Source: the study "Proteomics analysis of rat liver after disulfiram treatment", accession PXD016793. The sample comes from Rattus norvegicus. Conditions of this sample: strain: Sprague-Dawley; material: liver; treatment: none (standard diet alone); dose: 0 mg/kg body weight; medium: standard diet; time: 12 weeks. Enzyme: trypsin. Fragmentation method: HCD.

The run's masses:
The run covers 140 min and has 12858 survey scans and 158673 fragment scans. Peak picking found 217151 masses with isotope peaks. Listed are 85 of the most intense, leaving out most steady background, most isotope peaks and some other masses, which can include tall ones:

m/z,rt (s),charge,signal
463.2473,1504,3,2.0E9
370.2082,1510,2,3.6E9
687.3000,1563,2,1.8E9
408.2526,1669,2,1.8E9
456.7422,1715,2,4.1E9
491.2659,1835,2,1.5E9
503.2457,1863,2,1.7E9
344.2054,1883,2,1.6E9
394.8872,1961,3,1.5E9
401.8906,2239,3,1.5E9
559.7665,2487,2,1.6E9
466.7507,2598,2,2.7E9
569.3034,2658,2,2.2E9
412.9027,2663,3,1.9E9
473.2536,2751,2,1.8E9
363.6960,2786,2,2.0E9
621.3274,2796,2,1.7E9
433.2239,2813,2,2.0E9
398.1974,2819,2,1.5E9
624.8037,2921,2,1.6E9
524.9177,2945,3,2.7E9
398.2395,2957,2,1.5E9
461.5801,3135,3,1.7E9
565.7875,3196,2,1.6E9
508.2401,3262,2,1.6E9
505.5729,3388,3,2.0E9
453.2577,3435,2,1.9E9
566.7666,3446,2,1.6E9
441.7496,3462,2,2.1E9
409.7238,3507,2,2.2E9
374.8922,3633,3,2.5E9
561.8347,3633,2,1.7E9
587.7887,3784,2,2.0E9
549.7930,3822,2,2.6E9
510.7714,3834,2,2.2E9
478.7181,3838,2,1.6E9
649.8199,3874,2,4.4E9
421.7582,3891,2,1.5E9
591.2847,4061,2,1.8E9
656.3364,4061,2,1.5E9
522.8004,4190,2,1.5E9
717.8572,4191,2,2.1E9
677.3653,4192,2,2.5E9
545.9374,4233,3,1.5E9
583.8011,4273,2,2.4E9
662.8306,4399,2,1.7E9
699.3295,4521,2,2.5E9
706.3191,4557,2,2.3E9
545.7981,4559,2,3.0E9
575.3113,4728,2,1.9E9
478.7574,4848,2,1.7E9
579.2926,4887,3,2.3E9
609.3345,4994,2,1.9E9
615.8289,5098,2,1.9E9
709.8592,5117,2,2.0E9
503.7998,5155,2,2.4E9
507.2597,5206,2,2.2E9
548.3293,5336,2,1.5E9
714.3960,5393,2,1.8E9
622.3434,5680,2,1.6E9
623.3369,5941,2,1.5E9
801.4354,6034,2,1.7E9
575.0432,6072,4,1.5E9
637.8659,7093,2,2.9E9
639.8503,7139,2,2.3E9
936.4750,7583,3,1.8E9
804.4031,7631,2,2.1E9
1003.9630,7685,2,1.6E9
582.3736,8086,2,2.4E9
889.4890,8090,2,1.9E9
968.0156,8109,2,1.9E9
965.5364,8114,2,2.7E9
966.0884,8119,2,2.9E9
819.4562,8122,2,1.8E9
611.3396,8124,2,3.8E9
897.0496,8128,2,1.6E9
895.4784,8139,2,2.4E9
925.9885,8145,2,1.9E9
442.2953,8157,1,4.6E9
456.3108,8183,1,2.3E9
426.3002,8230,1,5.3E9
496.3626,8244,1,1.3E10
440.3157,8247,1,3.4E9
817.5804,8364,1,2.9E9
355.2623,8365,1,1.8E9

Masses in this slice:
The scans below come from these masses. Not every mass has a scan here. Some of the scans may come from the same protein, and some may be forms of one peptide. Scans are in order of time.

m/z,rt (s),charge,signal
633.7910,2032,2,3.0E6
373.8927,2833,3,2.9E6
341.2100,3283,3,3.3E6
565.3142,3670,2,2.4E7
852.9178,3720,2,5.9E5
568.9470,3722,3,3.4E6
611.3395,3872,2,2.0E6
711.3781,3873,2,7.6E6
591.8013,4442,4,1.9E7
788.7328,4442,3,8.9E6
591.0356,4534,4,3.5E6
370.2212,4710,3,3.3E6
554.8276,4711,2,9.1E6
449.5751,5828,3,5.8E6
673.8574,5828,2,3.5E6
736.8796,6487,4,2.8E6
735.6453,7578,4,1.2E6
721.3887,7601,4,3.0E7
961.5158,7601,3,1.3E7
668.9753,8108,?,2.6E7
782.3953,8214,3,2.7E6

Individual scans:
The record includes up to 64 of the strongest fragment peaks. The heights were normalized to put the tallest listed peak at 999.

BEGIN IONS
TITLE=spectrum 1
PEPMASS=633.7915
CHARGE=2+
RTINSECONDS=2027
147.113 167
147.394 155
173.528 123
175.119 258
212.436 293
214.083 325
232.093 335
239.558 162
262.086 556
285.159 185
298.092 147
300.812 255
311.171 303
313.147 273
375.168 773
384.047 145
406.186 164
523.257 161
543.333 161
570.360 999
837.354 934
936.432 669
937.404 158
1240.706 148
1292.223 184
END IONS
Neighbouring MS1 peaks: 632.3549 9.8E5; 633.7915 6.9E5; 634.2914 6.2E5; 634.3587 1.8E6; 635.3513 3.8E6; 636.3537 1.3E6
Matched peaks: 175.119: y1+, 214.083: b3-H2O+, 232.093: b3+, 313.147: b4-H2O+, 406.186: y3+, 837.354: y7+
Sequence: SGSVVSENTAC(+57.02)R, probability 90%
Protein: Ethanolamine-phosphate phospho-lyase (Etnppl, M0R7F6)

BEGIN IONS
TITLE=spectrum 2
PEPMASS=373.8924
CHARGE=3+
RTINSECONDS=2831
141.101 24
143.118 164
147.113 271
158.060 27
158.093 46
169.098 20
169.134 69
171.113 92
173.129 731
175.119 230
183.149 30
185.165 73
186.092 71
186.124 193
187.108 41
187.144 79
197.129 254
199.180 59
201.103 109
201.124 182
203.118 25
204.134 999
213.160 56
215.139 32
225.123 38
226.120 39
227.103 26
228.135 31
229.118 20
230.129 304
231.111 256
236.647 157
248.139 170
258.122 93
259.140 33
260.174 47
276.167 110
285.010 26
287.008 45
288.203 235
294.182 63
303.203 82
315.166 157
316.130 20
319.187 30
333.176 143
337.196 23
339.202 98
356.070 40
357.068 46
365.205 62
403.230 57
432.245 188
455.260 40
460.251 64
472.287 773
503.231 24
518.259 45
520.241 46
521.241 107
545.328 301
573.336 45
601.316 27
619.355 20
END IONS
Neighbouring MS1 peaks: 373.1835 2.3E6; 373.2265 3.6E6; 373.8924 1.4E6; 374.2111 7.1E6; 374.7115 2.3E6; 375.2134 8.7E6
Matched peaks: 158.093: y1-NH3+, 175.119: y1+, 288.203: y2+, 319.187: b3-H2O+, 337.196: b3+, 403.230: y3+, 460.251: y4+, 573.336: y5+
Sequence: AKHPLIGDIR, probability 90%
Protein: Ethanolamine-phosphate phospho-lyase (Etnppl, M0R7F6)

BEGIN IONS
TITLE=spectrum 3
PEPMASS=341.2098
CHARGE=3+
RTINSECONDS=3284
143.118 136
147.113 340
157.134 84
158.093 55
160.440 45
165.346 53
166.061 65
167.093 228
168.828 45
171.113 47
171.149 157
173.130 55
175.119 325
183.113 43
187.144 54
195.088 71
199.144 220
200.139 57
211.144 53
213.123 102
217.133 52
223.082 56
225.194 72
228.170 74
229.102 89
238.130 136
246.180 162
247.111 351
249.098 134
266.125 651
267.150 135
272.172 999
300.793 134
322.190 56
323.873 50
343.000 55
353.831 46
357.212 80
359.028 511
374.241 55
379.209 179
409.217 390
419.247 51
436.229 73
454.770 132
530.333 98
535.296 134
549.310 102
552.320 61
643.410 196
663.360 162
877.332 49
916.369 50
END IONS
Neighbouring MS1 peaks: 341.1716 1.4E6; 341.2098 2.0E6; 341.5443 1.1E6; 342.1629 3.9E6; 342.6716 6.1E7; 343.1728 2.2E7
Matched peaks: 147.113: y1+, 157.134: a2+, 228.170: y2-H2O+, 246.180: y2+, 357.212: y3-NH3+, 374.241: y3+, 379.209: b3+, 419.247: y7++, 454.770: y8++, 530.333: y5+, 549.310: b5+, 643.410: y6+
Sequence: LAH(+57.02)LGVQVK, probability 90%
Protein: Dolichyl-diphosphooligosaccharide--protein glycosyltransferase subunit 1 (Rpn1, P07153)

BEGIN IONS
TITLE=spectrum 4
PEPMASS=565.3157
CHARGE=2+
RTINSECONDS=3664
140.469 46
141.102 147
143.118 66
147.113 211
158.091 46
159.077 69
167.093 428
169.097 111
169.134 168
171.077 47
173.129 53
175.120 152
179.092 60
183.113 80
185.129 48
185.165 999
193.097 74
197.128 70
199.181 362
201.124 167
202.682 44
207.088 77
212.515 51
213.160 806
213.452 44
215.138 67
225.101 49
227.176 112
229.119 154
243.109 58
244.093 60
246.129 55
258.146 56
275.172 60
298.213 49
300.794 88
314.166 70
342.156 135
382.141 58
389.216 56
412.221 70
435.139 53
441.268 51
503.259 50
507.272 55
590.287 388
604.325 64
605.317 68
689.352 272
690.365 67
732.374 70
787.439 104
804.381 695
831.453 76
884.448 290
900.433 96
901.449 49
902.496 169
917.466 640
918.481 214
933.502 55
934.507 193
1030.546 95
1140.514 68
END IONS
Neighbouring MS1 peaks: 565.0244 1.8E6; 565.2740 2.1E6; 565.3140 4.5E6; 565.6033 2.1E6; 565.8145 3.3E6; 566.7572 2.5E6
Matched peaks: 147.113: y1+, 185.165: a2+, 199.181: internal LI-CO, 201.124: internal ID-CO, 213.160: b2+, 227.176: internal LI, 229.119: internal ID, 243.109: internal NQ, 258.146: y2-NH3+, 275.172: y2+, 389.216: y3+, 441.268: b4+, 503.259: y4+, 507.272: y9-NH3++, 590.287: y5+, 689.352: y6+, 804.381: y7+, 900.433: y8-NH3+, 917.466: y8+, 1030.546: y9+
Sequence: VLIDVSNNQK, probability 99%
Protein: Metalloreductase STEAP4 (Steap4, Q4V8K1)

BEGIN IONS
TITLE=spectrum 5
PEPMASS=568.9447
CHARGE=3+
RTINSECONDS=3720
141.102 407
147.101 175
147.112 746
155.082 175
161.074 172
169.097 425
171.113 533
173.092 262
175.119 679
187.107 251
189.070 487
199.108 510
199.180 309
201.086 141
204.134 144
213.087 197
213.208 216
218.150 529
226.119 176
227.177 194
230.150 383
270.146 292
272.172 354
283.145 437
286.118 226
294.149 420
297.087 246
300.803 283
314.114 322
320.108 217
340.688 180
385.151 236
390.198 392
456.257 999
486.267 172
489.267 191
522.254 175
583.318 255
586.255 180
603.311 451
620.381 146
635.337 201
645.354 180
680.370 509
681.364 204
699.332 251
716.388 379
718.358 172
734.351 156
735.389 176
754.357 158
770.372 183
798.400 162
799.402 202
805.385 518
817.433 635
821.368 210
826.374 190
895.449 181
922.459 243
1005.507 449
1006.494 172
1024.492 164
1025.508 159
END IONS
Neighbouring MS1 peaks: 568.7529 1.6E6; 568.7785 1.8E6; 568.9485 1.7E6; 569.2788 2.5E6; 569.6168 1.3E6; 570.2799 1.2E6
Matched peaks: 147.112: y1+, 171.113: a2+, 199.108: b2+, 230.150: y2-CH4SO+, 270.146: b3+, 294.149: y2+, 522.254: y4-CH4SO+, 586.255: y4+, 635.337: y5-CH4SO+, 699.332: y5+, 718.358: y12++, 770.372: b8+, 798.400: y6+, 1006.494: b10+
Sequence: TPATAEAQHVIYEM(+15.99)K, probability 99%
Protein: Ethanolamine-phosphate phospho-lyase (Etnppl, M0R7F6)

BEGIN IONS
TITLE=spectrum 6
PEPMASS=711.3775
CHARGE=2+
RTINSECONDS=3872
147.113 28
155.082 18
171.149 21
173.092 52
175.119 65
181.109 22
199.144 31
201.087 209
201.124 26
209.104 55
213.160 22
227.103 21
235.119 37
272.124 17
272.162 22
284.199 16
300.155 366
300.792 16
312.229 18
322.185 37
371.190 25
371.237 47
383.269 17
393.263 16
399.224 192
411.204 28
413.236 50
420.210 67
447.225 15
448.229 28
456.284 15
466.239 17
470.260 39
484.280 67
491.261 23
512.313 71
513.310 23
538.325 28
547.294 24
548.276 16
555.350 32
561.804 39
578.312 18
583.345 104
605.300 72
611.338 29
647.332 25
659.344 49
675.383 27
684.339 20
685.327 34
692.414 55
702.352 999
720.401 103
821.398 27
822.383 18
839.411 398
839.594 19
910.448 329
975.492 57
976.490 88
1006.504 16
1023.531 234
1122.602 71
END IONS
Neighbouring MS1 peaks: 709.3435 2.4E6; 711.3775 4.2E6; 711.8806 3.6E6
Matched peaks: 155.082: internal PG, 171.149: internal VV-CO, 173.092: a2+, 175.119: y1+, 181.109: internal AH-CO, 199.144: internal VV, 201.087: b2+, 209.104: internal AH, 213.160: internal VL, 235.119: internal HP, 272.162: a3+, 284.199: internal VLA, 300.155: b3+, 312.229: internal VVL, 322.185: internal LAH, 399.224: b4+, 411.204: y9-H2O++, 420.210: y9++, 491.261: y5+, 548.276: y6+, 555.350: a6+, 561.804: y12++, 583.345: b6+, 605.300: y7+, 611.338: y13++, 684.339: y8-H2O+, 685.327: y8-NH3+, 702.352: y8+, 720.401: b7+, 821.398: y9-H2O+, 822.383: y9-NH3+, 839.411: y9+, 910.448: y10+, 1006.504: y11-NH3+, 1023.531: y11+, 1122.602: y12+
Sequence: AEVVLAHPGGGSTAR, probability 99%
Protein: Dolichyl-diphosphooligosaccharide--protein glycosyltransferase subunit 1 (Rpn1, P07153)

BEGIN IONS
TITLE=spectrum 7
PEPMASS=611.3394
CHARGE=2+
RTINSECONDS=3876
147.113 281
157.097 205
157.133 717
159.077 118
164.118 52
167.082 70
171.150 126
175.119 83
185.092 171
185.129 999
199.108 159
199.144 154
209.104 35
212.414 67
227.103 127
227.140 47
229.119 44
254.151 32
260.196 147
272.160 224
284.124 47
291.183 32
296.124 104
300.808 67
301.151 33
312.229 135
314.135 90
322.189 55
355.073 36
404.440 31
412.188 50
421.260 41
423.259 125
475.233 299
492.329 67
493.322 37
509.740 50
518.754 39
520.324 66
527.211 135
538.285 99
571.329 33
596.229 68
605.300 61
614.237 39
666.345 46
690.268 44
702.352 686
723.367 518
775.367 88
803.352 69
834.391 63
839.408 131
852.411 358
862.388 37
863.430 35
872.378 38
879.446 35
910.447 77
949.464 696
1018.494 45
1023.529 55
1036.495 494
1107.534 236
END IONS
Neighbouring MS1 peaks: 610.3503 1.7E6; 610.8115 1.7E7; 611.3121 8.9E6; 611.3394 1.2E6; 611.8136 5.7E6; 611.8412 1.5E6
Relative to scan 6, the neutral mass is about 200.08 Da lighter. The two peak together, so the shorter may have broken off the longer in the ion source. Shared peaks include scan 6's y1+, y7+, y8+, y9+, y10+ and y11+. Shifted by that mass: scan 6's b4+ to 199.144 (b2+ here), b7+ to 520.324 (b5+ here).
Matched peaks: 171.150: a2+, 175.119: y1+, 199.144: b2+, 312.229: b3+, 492.329: a5+, 520.324: b5+, 605.300: y7+, 702.352: y8+, 839.408: y9+, 910.447: y10+, 1023.529: y11+
Sequence: VVLAHPGGGSTAR, probability 99%
Protein: Dolichyl-diphosphooligosaccharide--protein glycosyltransferase subunit 1 (Rpn1, P07153)

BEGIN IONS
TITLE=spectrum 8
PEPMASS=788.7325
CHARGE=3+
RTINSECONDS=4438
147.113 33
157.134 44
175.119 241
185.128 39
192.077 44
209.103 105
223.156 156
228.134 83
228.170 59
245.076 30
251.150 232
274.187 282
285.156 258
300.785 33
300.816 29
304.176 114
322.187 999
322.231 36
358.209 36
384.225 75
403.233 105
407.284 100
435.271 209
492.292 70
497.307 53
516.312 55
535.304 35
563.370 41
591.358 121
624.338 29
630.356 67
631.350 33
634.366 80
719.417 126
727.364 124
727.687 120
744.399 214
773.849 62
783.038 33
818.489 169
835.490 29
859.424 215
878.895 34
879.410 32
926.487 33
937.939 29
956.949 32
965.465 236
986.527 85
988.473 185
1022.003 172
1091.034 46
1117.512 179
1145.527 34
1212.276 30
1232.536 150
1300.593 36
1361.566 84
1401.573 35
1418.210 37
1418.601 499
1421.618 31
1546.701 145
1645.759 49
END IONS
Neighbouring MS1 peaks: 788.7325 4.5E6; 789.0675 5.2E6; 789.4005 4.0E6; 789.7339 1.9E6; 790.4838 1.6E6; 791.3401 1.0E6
Matched peaks: 157.134: a2+, 175.119: y1+, 185.128: b2+, 209.103: internal AH, 223.156: internal HL-CO, 228.134: internal VQ, 228.170: internal VK, 245.076: internal ED, 251.150: internal HL, 274.187: y2+, 285.156: internal GVQ, 304.176: b3-H2O+, 322.187: b3+, 384.225: internal GVQV, 403.233: y3+, 435.271: b4+, 492.292: b5+, 516.312: y4+, 563.370: a6+, 591.358: b6+, 624.338: b12++, 630.356: y5+, 719.417: b7+, 727.364: y6-NH3+, 744.399: y6+, 773.849: y13++, 818.489: b8+, 859.424: y7+, 878.895: y15-NH3++, 956.949: y17-NH3++, 965.465: y17++, 988.473: y8+, 1022.003: y18++, 1117.512: y9+, 1232.536: y10+, 1361.566: y11+, 1401.573: y12-NH3+, 1418.601: y12+, 1546.701: y13+, 1645.759: y14+
Sequence: LAHLGVQVKGEDEEDNNLEVR, probability 99%
Protein: Dolichyl-diphosphooligosaccharide--protein glycosyltransferase subunit 1 (Rpn1, P07153)

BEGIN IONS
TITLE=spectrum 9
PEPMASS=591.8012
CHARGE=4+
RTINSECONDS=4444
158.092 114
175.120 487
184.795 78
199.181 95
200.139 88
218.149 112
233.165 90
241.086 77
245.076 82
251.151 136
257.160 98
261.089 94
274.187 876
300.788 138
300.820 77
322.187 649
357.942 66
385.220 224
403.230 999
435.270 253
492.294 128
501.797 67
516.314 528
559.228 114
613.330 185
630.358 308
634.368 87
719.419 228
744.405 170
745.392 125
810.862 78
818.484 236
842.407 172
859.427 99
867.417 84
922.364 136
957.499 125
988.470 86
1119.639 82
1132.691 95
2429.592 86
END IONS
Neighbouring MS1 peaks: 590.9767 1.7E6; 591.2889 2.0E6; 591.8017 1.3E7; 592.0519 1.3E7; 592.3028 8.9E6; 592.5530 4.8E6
Same neutral mass as scan 8, at another charge and at about the same time. The peaks in common include that scan's y1+, y2+, y3+, y4+, y5+, y6+, y7+ and y8+.
Matched peaks: 158.092: y1-NH3+, 175.120: y1+, 245.076: internal ED, 251.151: internal HL, 257.160: y2-NH3+, 274.187: y2+, 322.187: b3+, 385.220: y3-H2O+, 403.230: y3+, 435.270: b4+, 492.294: b5+, 516.314: y4+, 613.330: y5-NH3+, 630.358: y5+, 719.419: b7+, 744.405: y6+, 818.484: b8+, 842.407: y7-NH3+, 859.427: y7+, 988.470: y8+
Sequence: LAHLGVQVKGEDEEDNNLEVR, probability 99%
Protein: Dolichyl-diphosphooligosaccharide--protein glycosyltransferase subunit 1 (Rpn1, P07153)

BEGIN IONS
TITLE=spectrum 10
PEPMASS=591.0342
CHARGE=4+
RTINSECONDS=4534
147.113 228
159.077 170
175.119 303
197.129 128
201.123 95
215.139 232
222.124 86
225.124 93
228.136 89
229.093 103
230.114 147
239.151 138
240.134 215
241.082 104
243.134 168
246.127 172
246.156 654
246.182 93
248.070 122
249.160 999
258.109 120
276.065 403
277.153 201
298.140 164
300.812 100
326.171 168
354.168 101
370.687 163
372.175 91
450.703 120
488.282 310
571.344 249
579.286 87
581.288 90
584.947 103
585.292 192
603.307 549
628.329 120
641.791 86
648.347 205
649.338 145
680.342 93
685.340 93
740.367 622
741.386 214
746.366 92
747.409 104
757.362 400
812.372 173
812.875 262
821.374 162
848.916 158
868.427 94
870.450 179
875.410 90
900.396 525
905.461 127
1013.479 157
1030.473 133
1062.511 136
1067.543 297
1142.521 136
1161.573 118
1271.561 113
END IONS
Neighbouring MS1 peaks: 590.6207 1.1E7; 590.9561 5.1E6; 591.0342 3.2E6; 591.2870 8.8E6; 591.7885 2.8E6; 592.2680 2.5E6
Matched peaks: 147.113: y1+, 246.182: y2+, 249.160: a2+, 277.153: b2+, 326.171: internal PEV, 571.344: y5+, 581.288: y10++, 641.791: b11-NH3++, 685.340: y12++, 848.916: y15++, 868.427: y7+, 905.461: y16++, 1062.511: y9+, 1161.573: y10+
Sequence: YLDC(+57.02)INNVAHVGHC(+57.02)HPEVVK, probability 99%
Protein: Ethanolamine-phosphate phospho-lyase (Etnppl, M0R7F6)
Probably co-isolated: KQELEEIC(+57.02)HDLEAR, 3+, precursor 590.62. Ions: 175.119: y1+, 246.156: y2+, 488.282: y4+, 603.307: y5+, 628.329: b5+, 740.367: y6+, 870.450: b7+, 900.396: y7+, 1013.479: y8+, 1142.521: y9+, 1271.561: y10+

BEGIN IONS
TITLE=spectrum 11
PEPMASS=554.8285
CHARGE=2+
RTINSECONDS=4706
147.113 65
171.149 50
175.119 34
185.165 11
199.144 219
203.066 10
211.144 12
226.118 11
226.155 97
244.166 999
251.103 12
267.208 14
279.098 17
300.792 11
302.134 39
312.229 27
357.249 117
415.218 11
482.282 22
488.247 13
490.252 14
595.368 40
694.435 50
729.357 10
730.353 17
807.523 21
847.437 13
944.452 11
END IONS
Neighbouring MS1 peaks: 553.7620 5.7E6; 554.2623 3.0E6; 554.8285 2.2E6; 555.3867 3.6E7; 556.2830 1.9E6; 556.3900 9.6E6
Matched peaks: 175.119: y1+, 203.066: b2+, 302.134: b3+, 415.218: b4+, 482.282: y4+, 595.368: y5+, 694.435: y6+, 807.523: y7+
Sequence: SDVIVLAVHR, probability 90%
Protein: Metalloreductase STEAP4 (Steap4, Q4V8K1)

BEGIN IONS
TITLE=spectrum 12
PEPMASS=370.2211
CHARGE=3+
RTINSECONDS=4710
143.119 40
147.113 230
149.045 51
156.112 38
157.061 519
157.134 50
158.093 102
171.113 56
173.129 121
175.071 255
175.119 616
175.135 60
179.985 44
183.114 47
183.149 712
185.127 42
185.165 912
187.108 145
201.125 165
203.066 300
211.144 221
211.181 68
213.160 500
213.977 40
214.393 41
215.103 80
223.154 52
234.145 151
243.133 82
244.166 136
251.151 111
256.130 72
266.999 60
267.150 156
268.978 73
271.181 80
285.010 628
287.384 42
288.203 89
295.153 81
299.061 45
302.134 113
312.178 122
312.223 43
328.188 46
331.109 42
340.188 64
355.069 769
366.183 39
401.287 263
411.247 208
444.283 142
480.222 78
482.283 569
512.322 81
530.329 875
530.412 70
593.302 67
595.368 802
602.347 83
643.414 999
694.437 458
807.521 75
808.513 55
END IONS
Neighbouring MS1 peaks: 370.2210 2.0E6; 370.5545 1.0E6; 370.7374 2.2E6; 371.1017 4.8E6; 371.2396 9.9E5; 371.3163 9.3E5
The same neutral mass as scan 11, at another charge and at about the same time. Recurring here: that scan's b2+, b3+, y1+, y4+, y5+, y6+ and y7+.
Matched peaks: 158.093: y1-NH3+, 175.071: a2+, 175.119: y1+, 203.066: b2+, 295.153: y2-NH3+, 302.134: b3+, 312.178: y2+, 328.188: internal DVI, 411.247: y3+, 482.283: y4+, 595.368: y5+, 694.437: y6+, 807.521: y7+
Sequence: SDVIVLAVHR, probability 99%
Protein: Metalloreductase STEAP4 (Steap4, Q4V8K1)

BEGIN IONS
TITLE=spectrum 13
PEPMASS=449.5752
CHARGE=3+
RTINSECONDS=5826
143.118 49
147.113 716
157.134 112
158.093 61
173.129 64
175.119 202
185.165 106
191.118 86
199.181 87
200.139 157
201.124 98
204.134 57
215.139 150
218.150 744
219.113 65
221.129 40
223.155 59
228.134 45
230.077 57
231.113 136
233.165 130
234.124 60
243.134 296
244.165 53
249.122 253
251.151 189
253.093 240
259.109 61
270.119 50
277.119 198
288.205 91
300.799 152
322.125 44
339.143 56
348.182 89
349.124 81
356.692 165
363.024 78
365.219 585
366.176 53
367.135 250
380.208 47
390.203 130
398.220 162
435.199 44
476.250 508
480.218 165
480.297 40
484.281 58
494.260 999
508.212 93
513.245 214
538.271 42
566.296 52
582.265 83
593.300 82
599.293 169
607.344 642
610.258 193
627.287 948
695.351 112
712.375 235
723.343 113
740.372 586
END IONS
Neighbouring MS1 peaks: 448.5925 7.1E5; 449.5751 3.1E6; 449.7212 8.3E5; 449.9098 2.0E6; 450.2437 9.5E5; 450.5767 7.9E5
Matched peaks: 147.113: y1+, 191.118: internal FA-CO, 200.139: y2-H2O+, 201.124: y2-NH3+, 215.139: internal IE-CO, 218.150: y2+, 219.113: internal FA, 223.155: internal LH-CO, 228.134: internal NI, 230.077: internal DN, 233.165: a2+, 243.134: internal IE, 249.122: internal EF-CO, 251.151: internal LH, 253.093: internal HD, 259.109: internal EF-H2O, 277.119: internal EF, 365.219: y3+, 366.176: internal LHD, 367.135: internal HDN, 380.208: b3-H2O+, 390.203: internal IEF, 398.220: b3+, 476.250: y4-H2O+, 480.218: internal LHDN, 494.260: y4+, 513.245: b4+, 599.293: a5+, 607.344: y5+, 610.258: b5-NH3+, 627.287: b5+, 712.375: a6+, 723.343: b6-NH3+, 740.372: b6+
Sequence: FLHDNIIEFAK, probability 99%
Protein: Ethanolamine-phosphate phospho-lyase (Etnppl, M0R7F6)

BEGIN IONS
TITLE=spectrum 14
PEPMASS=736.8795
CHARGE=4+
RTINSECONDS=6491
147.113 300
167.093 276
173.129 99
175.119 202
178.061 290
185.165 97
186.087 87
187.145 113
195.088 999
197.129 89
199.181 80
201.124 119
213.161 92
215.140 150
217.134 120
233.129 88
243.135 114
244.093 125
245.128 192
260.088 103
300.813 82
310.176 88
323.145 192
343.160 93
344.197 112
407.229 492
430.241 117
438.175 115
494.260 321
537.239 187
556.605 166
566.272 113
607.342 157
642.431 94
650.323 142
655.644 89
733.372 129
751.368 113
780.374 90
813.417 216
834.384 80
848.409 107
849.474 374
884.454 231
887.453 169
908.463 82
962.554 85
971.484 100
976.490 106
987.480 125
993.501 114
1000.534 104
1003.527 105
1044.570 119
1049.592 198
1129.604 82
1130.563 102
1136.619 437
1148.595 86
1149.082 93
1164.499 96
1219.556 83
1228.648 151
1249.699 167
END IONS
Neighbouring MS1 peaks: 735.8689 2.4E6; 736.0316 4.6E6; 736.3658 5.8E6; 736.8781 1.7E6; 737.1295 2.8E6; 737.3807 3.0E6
Matched peaks: 147.113: y1+, 167.093: a2+, 173.129: internal LS-CO, 185.165: internal VI-CO, 187.145: internal IT-CO, 195.088: b2+, 197.129: internal IT-H2O, 201.124: internal LS, 213.161: internal VI, 215.140: internal IT, 243.135: internal LE, 244.093: internal QD, 310.176: y2+, 323.145: b3+, 343.160: internal QDV, 407.229: y3+, 438.175: b4+, 494.260: y4+, 537.239: b5+, 607.342: y5+, 650.323: b6+, 733.372: b7-H2O+, 751.368: b7+, 848.409: b15++, 849.474: y7+, 962.554: y8+, 976.490: y17++, 993.501: b9+, 1049.592: y9+, 1130.563: b10+, 1136.619: y10+, 1249.699: y11+
Sequence: GHQDVITLEHAYHGHLSSLIEISPYK, probability 99%
Protein: Ethanolamine-phosphate phospho-lyase (Etnppl, M0R7F6)
Probably co-isolated: PFVELETNLPASR, 2+, precursor 736.89. Ions: 175.119: y1+, 245.128: b2+, 344.197: b3+, 430.241: y4+, 887.453: y8+, 1228.648: y11+

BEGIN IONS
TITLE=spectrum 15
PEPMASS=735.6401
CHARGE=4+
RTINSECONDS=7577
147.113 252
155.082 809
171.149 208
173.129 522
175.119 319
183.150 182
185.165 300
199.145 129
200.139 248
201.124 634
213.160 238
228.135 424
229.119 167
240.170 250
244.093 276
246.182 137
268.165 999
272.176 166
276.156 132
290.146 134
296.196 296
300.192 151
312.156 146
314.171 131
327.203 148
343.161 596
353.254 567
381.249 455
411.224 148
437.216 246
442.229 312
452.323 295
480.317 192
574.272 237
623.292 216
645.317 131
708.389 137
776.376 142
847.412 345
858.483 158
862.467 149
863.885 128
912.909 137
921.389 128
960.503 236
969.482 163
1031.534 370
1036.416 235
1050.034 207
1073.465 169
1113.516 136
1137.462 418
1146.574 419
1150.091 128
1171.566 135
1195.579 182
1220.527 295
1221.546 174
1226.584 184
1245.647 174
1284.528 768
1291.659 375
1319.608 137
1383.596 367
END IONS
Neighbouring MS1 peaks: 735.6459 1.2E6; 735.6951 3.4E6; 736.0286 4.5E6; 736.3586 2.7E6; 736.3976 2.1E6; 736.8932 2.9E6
Matched peaks: 147.113: y1+, 173.129: a2+, 201.124: b2+, 276.156: y2+, 296.196: b3-H2O+, 1031.534: y9+, 1050.034: y17++, 1150.091: y19++, 1291.659: y11+
Sequence: ISIVVETVYTHVLH(+57.02)PYPTQITQSEK, probability 20%; else ISIVVETVYTH(+57.02)VLHPYPTQITQSEK, probability 20%; else something else, probability 60%
Protein: Dolichyl-diphosphooligosaccharide--protein glycosyltransferase subunit 1 (Rpn1, P07153), if the peptide is right

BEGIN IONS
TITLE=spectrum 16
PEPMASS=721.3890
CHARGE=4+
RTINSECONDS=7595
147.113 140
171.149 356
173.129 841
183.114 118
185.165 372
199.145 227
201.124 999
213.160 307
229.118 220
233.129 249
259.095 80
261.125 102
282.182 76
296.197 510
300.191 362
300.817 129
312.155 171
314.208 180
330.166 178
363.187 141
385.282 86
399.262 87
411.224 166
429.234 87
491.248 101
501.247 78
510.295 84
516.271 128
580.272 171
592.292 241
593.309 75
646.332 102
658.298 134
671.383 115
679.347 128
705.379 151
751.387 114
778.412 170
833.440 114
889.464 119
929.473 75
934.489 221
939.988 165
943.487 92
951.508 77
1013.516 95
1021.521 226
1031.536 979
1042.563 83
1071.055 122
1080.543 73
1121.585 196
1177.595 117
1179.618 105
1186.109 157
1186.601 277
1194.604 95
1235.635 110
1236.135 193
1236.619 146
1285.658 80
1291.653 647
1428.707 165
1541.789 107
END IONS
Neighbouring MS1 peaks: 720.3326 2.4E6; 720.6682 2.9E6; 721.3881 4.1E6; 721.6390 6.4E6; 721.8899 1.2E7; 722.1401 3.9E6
Matched peaks: 147.113: y1+, 171.149: internal VV-CO, 173.129: a2+, 183.114: b2-H2O+, 185.165: internal IV-CO, 199.145: internal VV, 201.124: b2+, 213.160: internal IV, 229.118: internal VE, 233.129: internal PY-CO, 261.125: internal PY, 282.182: internal SIV-H2O, 296.197: b3-H2O+, 300.191: internal SIV, 312.155: internal VET-H2O, 314.208: b3+, 330.166: internal VET, 363.187: y3+, 399.262: internal SIVV, 429.234: internal VVET, 491.248: y4+, 501.247: internal VYTH, 516.271: y9++, 592.292: y5+, 593.309: y15+++, 646.332: y11++, 671.383: b12++, 705.379: y6+, 833.440: y7+, 889.464: y15++, 934.489: y8+, 939.988: y16++, 1013.516: y9-H2O+, 1021.521: y17++, 1031.536: y9+, 1071.055: y18++, 1121.585: y19++, 1186.109: y20++, 1186.601: y20++ M+1, 1194.604: y10+, 1235.635: y21++, 1236.135: y21++ M+1, 1291.653: y11+, 1428.707: y12+, 1541.789: y13+
Sequence: ISIVVETVYTHVLHPYPTQITQSEK, probability 99%
Protein: Dolichyl-diphosphooligosaccharide--protein glycosyltransferase subunit 1 (Rpn1, P07153)

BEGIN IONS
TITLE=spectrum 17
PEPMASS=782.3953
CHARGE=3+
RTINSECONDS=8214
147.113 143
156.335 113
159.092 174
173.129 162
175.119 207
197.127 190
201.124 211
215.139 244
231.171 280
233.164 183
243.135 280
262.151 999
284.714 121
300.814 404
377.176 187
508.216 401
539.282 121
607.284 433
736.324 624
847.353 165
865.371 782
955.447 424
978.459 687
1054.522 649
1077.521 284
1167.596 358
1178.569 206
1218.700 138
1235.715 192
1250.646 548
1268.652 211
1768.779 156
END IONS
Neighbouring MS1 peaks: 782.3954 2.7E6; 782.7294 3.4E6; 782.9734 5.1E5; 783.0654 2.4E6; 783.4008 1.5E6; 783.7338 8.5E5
Matched peaks: 173.129: internal TV-CO, 175.119: y1+, 197.127: internal LT-H2O, 201.124: internal TV, 215.139: internal LT, 233.164: a2+, 243.135: internal LE, 262.151: y2+, 377.176: y3+, 508.216: y4+, 607.284: y5+, 736.324: y6+, 847.353: y7-H2O+, 865.371: y7+, 955.447: b8+, 978.459: y8+, 1054.522: b9+, 1077.521: y9+, 1167.596: b10+, 1178.569: y10+, 1250.646: b11-H2O+, 1268.652: b11+
Sequence: FLVDHLDDVLTVLEEVMDSR, probability 99%
Protein: Ethanolamine-phosphate phospho-lyase (Etnppl, M0R7F6)

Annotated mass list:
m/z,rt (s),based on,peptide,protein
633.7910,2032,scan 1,SGSVVSENTAC(+57.02)R,Etnppl
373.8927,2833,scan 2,AKHPLIGDIR,Etnppl
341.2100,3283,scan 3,LAH(+57.02)LGVQVK,Rpn1
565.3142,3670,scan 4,VLIDVSNNQK,Steap4
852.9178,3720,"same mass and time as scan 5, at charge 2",TPATAEAQHVIYEM(+15.99)K,Etnppl
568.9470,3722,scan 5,TPATAEAQHVIYEM(+15.99)K,Etnppl
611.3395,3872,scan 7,VVLAHPGGGSTAR,Rpn1
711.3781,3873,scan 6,AEVVLAHPGGGSTAR,Rpn1
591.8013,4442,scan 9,LAHLGVQVKGEDEEDNNLEVR,Rpn1
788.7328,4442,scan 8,LAHLGVQVKGEDEEDNNLEVR,Rpn1
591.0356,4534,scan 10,YLDC(+57.02)INNVAHVGHC(+57.02)HPEVVK,Etnppl
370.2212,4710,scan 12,SDVIVLAVHR,Steap4
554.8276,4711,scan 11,SDVIVLAVHR,Steap4
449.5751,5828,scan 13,FLHDNIIEFAK,Etnppl
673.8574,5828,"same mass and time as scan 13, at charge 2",FLHDNIIEFAK,Etnppl
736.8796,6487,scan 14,GHQDVITLEHAYHGHLSSLIEISPYK,Etnppl
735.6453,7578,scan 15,ISIVVETVYTHVLH(+57.02)PYPTQITQSEK (only a guess),"Rpn1, if the peptide is right"
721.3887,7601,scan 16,ISIVVETVYTHVLHPYPTQITQSEK,Rpn1
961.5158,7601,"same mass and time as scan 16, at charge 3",ISIVVETVYTHVLHPYPTQITQSEK,Rpn1
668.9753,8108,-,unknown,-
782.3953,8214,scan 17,FLVDHLDDVLTVLEEVMDSR,Etnppl

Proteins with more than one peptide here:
- Scans 1, 2, 5, 10, 13, 14 and 17: 7 peptides of Ethanolamine-phosphate phospho-lyase (Etnppl, M0R7F6). These scans cover residues 49-68, 83-93, 130-155, 354-363, 381-395 and 426-457 of its 501 residues.
- Scans 3, 6, 7, 8, 9 and 16: 5 peptides of Dolichyl-diphosphooligosaccharide--protein glycosyltransferase subunit 1 (Rpn1, P07153). These scans cover residues 49-63, 79-99 and 125-149 of its 605 residues. Scan 15 may belong here too.
- Scans 4, 11 and 12: 2 peptides of Metalloreductase STEAP4 (Steap4, Q4V8K1). These scans cover residues 74-83 and 100-109 of its 470 residues.